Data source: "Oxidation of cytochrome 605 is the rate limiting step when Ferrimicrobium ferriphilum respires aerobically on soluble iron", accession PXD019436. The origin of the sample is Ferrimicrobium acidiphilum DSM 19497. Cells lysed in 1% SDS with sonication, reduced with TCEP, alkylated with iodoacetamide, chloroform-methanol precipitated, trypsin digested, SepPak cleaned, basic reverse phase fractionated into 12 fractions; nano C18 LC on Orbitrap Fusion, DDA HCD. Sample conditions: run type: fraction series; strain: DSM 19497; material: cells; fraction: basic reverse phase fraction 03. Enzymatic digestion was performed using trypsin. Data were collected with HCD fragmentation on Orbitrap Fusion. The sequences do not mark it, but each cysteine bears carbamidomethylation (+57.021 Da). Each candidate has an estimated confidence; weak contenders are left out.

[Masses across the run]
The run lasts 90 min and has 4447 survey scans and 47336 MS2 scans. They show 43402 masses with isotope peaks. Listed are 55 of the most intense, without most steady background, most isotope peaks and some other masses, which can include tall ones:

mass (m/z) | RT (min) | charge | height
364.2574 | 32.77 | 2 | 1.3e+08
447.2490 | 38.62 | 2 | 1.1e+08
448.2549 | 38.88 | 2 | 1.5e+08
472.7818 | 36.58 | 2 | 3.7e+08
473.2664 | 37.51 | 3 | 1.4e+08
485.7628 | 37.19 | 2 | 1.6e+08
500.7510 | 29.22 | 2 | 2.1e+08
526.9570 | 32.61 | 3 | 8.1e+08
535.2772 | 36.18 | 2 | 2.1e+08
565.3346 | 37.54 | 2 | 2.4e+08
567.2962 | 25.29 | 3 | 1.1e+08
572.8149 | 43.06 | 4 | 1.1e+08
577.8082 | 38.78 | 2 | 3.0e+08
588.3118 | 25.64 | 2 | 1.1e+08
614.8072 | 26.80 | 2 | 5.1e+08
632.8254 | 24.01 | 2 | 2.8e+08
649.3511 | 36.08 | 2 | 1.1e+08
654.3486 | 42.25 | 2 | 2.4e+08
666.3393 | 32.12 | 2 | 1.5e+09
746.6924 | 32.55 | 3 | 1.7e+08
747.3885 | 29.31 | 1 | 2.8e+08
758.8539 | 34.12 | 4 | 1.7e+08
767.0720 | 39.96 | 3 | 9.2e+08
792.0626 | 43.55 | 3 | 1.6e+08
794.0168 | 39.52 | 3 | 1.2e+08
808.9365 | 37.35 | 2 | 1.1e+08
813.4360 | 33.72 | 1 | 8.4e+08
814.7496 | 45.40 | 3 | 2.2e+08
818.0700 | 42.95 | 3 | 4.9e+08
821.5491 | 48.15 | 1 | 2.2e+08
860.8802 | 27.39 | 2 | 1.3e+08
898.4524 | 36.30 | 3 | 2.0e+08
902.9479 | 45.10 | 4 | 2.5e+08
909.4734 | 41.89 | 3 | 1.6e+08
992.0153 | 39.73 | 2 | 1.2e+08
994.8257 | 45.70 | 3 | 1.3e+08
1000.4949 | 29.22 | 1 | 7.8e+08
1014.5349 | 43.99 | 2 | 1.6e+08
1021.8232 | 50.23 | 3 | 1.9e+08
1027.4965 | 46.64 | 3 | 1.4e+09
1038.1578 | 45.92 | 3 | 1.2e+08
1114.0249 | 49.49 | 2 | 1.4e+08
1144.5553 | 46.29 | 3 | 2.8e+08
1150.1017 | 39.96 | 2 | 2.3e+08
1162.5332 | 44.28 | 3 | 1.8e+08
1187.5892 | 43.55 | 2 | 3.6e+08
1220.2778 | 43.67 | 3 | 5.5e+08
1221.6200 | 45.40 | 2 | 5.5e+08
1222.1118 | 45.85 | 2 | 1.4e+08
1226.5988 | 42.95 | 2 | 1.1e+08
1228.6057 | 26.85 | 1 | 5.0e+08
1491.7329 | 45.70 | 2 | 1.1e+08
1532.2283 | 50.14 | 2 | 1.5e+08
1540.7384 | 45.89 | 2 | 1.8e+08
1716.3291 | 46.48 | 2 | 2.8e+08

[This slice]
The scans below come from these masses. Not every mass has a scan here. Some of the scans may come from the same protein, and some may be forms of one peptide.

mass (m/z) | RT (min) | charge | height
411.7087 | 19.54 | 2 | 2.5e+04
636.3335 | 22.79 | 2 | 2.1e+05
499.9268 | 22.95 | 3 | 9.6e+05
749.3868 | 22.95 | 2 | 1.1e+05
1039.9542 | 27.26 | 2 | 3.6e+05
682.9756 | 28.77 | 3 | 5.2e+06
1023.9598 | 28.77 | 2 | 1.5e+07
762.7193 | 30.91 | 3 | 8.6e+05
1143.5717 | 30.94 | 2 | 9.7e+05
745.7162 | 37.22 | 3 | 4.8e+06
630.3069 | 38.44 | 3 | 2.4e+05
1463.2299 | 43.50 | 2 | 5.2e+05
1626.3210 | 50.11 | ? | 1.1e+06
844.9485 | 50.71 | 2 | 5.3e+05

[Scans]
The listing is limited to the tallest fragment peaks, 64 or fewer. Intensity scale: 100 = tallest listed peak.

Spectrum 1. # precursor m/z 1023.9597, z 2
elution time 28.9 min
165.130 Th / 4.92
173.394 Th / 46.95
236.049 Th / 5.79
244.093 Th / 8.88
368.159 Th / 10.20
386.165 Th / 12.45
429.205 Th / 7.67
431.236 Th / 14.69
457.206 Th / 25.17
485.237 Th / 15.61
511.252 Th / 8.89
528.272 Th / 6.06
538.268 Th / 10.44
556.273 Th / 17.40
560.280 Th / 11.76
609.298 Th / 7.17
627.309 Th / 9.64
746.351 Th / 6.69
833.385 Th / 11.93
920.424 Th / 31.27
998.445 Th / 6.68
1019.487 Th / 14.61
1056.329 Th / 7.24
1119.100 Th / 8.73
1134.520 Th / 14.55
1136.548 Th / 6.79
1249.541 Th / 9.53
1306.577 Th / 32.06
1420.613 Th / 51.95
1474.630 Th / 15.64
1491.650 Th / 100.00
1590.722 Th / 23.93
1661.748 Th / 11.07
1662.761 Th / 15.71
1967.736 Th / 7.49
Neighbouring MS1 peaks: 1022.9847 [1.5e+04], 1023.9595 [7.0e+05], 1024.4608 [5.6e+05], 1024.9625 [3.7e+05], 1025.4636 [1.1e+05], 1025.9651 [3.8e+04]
Peak identities:
431.236  y4+
560.280  y5+
746.351  y6+
833.385  y7+
920.424  y8+
1019.487  y9+
1134.520  y10+
1249.541  y11+
1306.577  y12+
1420.613  y13+
1491.650  y14+
1590.722  y15+
1661.748  y16+
386.165  b5+
457.206  b6+
556.273  b7+
627.309  b8+
1474.630  y14-NH3+
368.159  b5-H2O+
538.268  b7-H2O+
609.298  b8-H2O+
244.093  GGE internal
1662.761  y16+ 13C
Ranking:
#1 AAGGEAVANGDDVSSWEGAQR	almost certain
Protein: Putative short-chain type dehydrogenase/reductase (FEAC_14920, A0A0D8FTW6)

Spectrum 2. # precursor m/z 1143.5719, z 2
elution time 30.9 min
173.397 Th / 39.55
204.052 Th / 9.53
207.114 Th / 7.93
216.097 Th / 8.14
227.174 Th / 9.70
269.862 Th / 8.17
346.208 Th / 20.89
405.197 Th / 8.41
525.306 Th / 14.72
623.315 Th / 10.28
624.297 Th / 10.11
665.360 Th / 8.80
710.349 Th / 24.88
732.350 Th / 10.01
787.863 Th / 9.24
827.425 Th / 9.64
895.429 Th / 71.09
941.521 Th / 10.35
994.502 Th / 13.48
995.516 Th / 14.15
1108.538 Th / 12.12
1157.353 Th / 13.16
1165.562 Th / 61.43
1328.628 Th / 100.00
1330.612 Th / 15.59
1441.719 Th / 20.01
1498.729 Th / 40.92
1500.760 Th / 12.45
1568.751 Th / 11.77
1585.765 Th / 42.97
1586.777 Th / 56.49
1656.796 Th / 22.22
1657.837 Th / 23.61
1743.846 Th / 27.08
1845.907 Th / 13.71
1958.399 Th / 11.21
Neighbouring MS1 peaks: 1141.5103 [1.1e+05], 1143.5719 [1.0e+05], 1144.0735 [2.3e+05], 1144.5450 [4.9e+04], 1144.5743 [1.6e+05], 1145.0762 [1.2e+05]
Peak identities:
346.208  y4+
623.315  y6+
710.349  y7+
895.429  y9+
994.502  y10+
1108.538  y11+
1165.562  y12+
1328.628  y13+
1441.719  y14+
1498.729  y15+
1585.765  y16+
1656.796  y17+
1743.846  y18+
227.174  b2+
1568.751  y16-NH3+
525.306  b5-H2O+
827.425  b9-H2O+
216.097  NT internal
1586.777  y16+ 13C
Ranking:
#1 IINTTSASGIYGNVGQSNYGAAK	almost certain
Protein: Putative short-chain type dehydrogenase/reductase (FEAC_14920, A0A0D8FTW6)

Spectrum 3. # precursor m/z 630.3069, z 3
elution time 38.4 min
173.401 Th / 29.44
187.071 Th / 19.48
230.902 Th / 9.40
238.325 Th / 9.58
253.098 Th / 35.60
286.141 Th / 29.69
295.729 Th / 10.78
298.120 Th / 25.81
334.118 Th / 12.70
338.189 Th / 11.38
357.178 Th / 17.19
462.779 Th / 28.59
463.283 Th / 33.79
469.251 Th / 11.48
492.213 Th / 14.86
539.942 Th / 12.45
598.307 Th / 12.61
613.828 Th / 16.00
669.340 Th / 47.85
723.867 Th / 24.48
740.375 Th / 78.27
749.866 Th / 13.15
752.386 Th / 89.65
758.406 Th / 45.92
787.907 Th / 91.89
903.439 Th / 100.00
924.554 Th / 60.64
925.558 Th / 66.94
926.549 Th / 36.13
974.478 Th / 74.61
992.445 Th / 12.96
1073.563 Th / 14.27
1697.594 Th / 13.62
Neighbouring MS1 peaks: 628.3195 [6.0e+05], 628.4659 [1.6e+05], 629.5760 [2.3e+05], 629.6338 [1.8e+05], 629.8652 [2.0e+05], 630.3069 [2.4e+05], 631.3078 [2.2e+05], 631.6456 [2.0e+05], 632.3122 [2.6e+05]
Peak identities: -
Ranking: unassigned

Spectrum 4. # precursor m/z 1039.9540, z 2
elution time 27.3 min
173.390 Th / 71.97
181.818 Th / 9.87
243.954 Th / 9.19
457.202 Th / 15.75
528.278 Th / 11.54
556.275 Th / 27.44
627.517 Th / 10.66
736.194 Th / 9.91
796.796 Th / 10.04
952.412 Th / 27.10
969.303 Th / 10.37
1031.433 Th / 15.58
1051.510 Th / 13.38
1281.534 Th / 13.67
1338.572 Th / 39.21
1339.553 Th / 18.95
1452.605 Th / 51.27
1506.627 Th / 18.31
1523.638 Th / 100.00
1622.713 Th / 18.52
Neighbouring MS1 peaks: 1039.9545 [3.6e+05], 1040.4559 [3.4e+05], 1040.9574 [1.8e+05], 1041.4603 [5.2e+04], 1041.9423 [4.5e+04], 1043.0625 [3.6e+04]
Peak identities:
952.412  y8+
1281.534  y11+
1338.572  y12+
1452.605  y13+
1523.638  y14+
1622.713  y15+
457.202  b6+
556.275  b7+
1506.627  y14-NH3+
528.278  a7+
1031.433  prec-NH3++
Ranking:
#1 AAGGEAVANGDDVSSW(+31.99)EGAQR	less likely
Protein: Putative short-chain type dehydrogenase/reductase (FEAC_14920, A0A0D8FTW6), if the peptide is right

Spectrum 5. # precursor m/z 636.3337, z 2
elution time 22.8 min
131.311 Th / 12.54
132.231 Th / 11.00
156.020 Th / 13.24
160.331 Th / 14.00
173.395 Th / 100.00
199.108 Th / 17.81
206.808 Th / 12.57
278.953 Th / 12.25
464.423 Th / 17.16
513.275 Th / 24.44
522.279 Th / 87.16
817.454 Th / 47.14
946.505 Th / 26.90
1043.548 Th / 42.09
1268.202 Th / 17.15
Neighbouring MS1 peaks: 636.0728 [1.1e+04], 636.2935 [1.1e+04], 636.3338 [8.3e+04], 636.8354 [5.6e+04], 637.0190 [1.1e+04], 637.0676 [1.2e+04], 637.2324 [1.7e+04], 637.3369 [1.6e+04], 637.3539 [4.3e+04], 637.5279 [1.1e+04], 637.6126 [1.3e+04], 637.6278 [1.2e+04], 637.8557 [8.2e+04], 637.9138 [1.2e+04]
Peak identities:
817.454  y7+
946.505  y8+
1043.548  y9+
522.279  y9++
513.275  y9-H2O++
Ranking:
#1 EVPESQVTVQR	highly likely
Protein: Inositol-3-phosphate synthase (ino1, A0A0D8FT57)

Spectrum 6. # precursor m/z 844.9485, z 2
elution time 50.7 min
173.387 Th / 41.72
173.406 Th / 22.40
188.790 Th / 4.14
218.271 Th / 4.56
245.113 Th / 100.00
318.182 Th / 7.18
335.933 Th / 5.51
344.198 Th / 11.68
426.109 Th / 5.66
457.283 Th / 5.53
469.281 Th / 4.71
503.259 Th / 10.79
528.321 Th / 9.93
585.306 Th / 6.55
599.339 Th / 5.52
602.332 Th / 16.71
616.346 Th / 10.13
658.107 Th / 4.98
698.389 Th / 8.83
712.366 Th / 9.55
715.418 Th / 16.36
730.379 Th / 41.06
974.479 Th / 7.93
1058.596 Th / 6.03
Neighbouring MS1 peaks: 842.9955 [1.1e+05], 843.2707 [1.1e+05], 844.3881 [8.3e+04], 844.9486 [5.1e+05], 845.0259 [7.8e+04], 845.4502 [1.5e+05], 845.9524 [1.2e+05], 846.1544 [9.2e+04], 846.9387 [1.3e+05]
Peak identities:
245.113  y2+
974.479  y9+
318.182  b3+
602.332  b6+
715.418  b7+
1058.596  b10+
585.306  b6-NH3+
698.389  b7-NH3+
344.198  PVF internal
457.283  IPVF internal
528.321  PVFIA internal
Ranking:
#1 VAFVNAIPVFIASDPE	highly likely
Protein: Inositol-3-phosphate synthase (ino1, A0A0D8FT57)

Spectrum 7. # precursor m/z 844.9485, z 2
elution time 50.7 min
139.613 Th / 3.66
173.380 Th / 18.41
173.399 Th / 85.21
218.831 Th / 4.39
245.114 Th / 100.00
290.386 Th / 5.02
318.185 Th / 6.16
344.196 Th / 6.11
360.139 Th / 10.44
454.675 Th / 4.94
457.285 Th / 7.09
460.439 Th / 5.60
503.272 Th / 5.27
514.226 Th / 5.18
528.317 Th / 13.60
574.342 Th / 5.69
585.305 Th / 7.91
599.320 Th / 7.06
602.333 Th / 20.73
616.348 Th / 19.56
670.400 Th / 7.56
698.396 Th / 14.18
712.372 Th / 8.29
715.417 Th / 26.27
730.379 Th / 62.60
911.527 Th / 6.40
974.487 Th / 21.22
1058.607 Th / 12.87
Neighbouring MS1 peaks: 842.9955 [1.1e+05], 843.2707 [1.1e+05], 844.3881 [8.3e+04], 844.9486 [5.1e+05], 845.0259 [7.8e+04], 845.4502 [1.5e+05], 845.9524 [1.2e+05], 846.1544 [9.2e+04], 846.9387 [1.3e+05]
The same precursor as scan 6 and at about the same time. The peaks in common include scan 6's b3+, b6+, b7+, b10+, y2+ and y9+.
Peak identities:
245.114  y2+
360.139  y3+
974.487  y9+
318.185  b3+
602.333  b6+
715.417  b7+
911.527  b9+
1058.607  b10+
585.305  b6-NH3+
698.396  b7-NH3+
344.196  PVF internal
457.285  IPVF internal
528.317  PVFIA internal
Ranking:
#1 VAFVNAIPVFIASDPE	highly likely
Protein: Inositol-3-phosphate synthase (ino1, A0A0D8FT57)

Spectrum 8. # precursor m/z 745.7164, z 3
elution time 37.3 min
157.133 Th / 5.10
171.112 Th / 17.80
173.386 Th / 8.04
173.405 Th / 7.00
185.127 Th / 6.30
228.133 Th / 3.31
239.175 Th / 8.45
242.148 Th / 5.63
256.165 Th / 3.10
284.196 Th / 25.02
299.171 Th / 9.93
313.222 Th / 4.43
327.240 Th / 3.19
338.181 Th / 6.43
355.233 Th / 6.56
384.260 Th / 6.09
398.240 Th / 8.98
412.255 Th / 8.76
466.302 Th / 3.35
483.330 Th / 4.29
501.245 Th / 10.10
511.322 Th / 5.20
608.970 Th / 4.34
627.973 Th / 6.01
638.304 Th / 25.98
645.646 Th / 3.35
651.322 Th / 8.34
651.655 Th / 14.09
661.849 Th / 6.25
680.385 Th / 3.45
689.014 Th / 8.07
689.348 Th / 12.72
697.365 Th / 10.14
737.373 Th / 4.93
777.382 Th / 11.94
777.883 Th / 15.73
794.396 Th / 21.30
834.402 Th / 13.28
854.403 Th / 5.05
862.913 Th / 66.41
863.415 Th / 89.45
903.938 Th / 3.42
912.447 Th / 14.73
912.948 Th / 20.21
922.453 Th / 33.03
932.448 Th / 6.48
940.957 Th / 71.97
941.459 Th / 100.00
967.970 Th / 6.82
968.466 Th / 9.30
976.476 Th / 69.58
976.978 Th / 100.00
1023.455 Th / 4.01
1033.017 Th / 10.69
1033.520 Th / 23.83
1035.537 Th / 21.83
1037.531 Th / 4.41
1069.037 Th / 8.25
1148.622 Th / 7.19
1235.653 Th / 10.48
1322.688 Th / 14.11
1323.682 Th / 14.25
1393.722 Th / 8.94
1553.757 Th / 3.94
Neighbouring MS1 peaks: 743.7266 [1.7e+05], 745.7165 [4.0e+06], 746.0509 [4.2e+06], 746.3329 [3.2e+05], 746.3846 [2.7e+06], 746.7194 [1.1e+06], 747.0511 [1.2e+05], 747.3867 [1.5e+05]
Peak identities:
338.181  y2+
501.245  y3+
638.304  y4+
737.373  y5+
794.396  y6+
922.453  y7+
1035.537  y8+
1148.622  y9+
1235.653  y10+
1322.688  y11+
661.849  y11++
1393.722  y12+
697.365  y12++
1553.757  y13+
777.382  y13++
834.402  y14++
862.913  y15++
912.447  y16++
940.957  y17++
976.476  y18++
651.322  y18+++
1033.017  y19++
689.014  y19+++
171.112  b2+
284.196  b3+
355.233  b4+
412.255  b5+
511.322  b6+
854.403  y15-NH3++
903.938  y16-NH3++
932.448  y17-NH3++
967.970  y18-NH3++
327.240  a4+
384.260  a5+
483.330  a6+
157.133  AI-CO internal
185.127  AI internal
228.133  AGV internal
242.148  IQ internal
256.165  AIA internal
299.171  IQG internal
398.240  IQGV internal
651.655  y18+++ 13C
689.348  y19+++ 13C
777.883  y13++ 13C
863.415  y15++ 13C
912.948  y16++ 13C
941.459  y17++ 13C
968.466  y18-NH3++ 13C
976.978  y18++ 13C
1033.520  y19++ 13C
1323.682  y11+ 13C
Ranking:
#1 VAIAGVGNCASSLIQGVHYYR	almost certain
Protein: Inositol-3-phosphate synthase (ino1, A0A0D8FT57)

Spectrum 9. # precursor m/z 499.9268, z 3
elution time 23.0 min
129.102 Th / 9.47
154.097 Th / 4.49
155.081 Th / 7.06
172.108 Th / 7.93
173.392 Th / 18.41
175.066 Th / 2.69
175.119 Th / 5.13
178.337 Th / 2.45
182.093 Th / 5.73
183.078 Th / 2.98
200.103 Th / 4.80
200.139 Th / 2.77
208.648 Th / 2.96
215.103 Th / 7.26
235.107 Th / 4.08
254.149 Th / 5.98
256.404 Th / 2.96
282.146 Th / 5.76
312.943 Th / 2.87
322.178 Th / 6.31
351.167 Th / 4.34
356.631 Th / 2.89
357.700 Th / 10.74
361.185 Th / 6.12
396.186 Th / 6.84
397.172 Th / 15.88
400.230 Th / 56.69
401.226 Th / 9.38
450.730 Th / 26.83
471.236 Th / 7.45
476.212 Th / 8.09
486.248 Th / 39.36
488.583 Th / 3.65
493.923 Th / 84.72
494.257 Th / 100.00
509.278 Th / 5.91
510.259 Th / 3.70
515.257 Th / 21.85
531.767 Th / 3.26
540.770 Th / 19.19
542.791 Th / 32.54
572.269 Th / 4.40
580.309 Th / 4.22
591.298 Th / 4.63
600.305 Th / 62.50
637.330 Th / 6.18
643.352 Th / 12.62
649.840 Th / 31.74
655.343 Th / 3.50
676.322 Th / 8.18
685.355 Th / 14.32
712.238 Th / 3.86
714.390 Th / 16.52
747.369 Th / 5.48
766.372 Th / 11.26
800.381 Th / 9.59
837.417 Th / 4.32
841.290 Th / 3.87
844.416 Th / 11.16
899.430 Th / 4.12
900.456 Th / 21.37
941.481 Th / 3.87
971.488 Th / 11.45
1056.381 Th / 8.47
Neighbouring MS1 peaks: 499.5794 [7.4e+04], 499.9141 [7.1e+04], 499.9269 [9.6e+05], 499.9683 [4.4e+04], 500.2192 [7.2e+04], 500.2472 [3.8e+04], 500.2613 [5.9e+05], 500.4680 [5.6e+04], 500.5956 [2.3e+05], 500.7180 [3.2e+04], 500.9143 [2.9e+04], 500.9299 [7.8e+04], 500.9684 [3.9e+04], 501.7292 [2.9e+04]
Peak identities:
175.119  y1+
400.230  y3+
515.257  y4+
643.352  y5+
322.178  y5++
714.390  y6+
357.700  y6++
900.456  y8+
450.730  y8++
971.488  y9+
486.248  y9++
542.791  y10++
600.305  y11++
649.840  y12++
685.355  y13++
200.103  b2+
655.343  b7+
591.298  y11-H2O++
182.093  b2-H2O+
183.078  b2-NH3+
282.146  b3-NH3+
396.186  b4-H2O+
397.172  b4-NH3+
509.278  b5-H2O+
510.259  b5-NH3+
580.309  b6-H2O+
637.330  b7-H2O+
766.372  b8-H2O+
837.417  b9-H2O+
540.770  b11-H2O++
172.108  a2+
493.923  prec-H2O+++
494.257  prec-NH3+++
200.139  AK internal
215.103  VD internal
Ranking:
#1 QAVDLAGEAKN(+0.98)PQR	almost certain
Protein: Aspartate-proton symporter (yveA1, A0A0D8FWH4)

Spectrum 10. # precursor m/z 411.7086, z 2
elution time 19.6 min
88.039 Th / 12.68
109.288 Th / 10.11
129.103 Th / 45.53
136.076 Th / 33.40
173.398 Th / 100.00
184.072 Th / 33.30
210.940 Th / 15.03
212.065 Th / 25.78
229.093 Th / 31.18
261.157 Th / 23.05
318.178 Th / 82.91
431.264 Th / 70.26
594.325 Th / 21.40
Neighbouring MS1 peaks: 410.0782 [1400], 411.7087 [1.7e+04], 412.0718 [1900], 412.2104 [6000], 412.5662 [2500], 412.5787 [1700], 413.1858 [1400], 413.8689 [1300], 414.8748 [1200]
Peak identities:
261.157  y2+
318.178  y3+
431.264  y4+
594.325  y5+
229.093  b2+
129.103  y1-H2O+
212.065  b2-NH3+
136.076  Y immonium
Ranking:
#1 NNYLGNK	almost certain
Protein: Aspartate-proton symporter (yveA1, A0A0D8FWH4)

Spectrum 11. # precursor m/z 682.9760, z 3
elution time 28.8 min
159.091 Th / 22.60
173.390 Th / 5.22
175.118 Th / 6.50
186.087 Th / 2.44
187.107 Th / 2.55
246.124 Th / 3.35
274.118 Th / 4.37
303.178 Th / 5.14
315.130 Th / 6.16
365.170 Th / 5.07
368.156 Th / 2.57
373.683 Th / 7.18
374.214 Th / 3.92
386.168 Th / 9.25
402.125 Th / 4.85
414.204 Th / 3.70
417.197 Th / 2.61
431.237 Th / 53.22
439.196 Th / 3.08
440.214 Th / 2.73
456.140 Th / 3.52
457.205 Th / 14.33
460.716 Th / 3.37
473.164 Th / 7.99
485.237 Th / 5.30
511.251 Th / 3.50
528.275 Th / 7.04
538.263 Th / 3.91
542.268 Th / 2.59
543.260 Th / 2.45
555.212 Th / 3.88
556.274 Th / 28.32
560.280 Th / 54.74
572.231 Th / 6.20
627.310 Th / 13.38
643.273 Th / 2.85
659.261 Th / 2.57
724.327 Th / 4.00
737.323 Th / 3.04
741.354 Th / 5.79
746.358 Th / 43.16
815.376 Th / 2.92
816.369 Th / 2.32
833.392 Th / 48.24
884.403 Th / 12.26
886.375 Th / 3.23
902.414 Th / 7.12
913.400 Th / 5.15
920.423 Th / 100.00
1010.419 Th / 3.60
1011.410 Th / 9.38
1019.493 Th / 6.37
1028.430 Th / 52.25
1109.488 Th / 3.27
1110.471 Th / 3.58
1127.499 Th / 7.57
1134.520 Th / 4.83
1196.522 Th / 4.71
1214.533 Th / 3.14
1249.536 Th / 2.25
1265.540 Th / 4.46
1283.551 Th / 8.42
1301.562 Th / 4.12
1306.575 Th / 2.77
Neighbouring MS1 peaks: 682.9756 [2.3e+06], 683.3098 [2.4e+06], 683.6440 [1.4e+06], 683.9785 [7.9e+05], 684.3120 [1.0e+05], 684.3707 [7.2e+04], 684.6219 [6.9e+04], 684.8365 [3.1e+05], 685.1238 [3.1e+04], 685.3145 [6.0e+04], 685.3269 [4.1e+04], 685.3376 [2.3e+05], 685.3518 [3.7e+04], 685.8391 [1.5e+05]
Same neutral mass as scan 1, at another charge and at about the same time. The peaks in common include scan 1's y5+, y6+, y7+, y8+, y9+, y10+, y11+ and y12+.
Peak identities:
175.118  y1+
303.178  y2+
374.214  y3+
431.237  y4+
560.280  y5+
746.358  y6+
373.683  y6++
833.392  y7+
417.197  y7++
920.423  y8+
460.716  y8++
1019.493  y9+
1134.520  y10+
1249.536  y11+
1306.575  y12+
386.168  b5+
457.205  b6+
556.274  b7+
627.310  b8+
741.354  b9+
913.400  b11+
1028.430  b12+
1127.499  b13+
1214.533  b14+
1301.562  b15+
542.268  y5-H2O+
365.170  y6-NH3++
815.376  y7-H2O+
816.369  y7-NH3+
902.414  y8-H2O+
737.323  y14-H2O++
368.156  b5-H2O+
439.196  b6-H2O+
538.263  b7-H2O+
724.327  b9-NH3+
1010.419  b12-H2O+
1011.410  b12-NH3+
1109.488  b13-H2O+
1110.471  b13-NH3+
1196.522  b14-H2O+
1283.551  b15-H2O+
528.275  a7+
186.087  AN internal
187.107  VS internal
246.124  SW-CO internal
274.118  SW internal
315.130  AGGE internal
402.125  NGDD internal
159.091  W immonium
Ranking:
#1 AAGGEAVANGDDVSSWEGAQR	almost certain
Protein: Putative short-chain type dehydrogenase/reductase (FEAC_14920, A0A0D8FTW6)

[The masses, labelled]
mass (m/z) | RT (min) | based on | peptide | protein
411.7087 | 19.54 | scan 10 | NNYLGNK | yveA1
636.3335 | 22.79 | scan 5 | EVPESQVTVQR | ino1
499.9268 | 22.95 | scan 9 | QAVDLAGEAKN(+0.98)PQR | yveA1
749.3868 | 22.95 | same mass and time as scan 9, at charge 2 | QAVDLAGEAKN(+0.98)PQR | yveA1
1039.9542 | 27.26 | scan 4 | AAGGEAVANGDDVSSW(+31.99)EGAQR (only a guess) | Putative short-chain type dehydrogenase/reductase (A0A0D8FTW6), if the peptide is right
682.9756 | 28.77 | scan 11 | AAGGEAVANGDDVSSWEGAQR | Putative short-chain type dehydrogenase/reductase (A0A0D8FTW6)
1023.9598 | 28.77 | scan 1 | AAGGEAVANGDDVSSWEGAQR | Putative short-chain type dehydrogenase/reductase (A0A0D8FTW6)
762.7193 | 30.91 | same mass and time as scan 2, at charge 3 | IINTTSASGIYGNVGQSNYGAAK | Putative short-chain type dehydrogenase/reductase (A0A0D8FTW6)
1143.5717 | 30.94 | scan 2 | IINTTSASGIYGNVGQSNYGAAK | Putative short-chain type dehydrogenase/reductase (A0A0D8FTW6)
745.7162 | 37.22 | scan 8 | VAIAGVGNCASSLIQGVHYYR | ino1
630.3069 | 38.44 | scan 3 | unassigned | -
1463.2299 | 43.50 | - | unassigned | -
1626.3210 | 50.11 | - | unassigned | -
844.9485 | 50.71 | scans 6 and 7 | VAFVNAIPVFIASDPE | ino1

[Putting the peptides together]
- Scans 1, 2 and 11: 2 peptides of Putative short-chain type dehydrogenase/reductase (FEAC_14920, A0A0D8FTW6). These scans cover residues 62-82 and 153-175 of its 304 residues. Scan 4 may belong here too.
- Scans 5, 6, 7 and 8: 3 peptides of Inositol-3-phosphate synthase (ino1, A0A0D8FT57). These scans cover residues 6-26, 83-93 and 154-169 of its 357 residues.
- Scans 9 and 10: 2 peptides of Aspartate-proton symporter (yveA1, A0A0D8FWH4). These scans cover residues 221-234 and 325-331 of its 549 residues.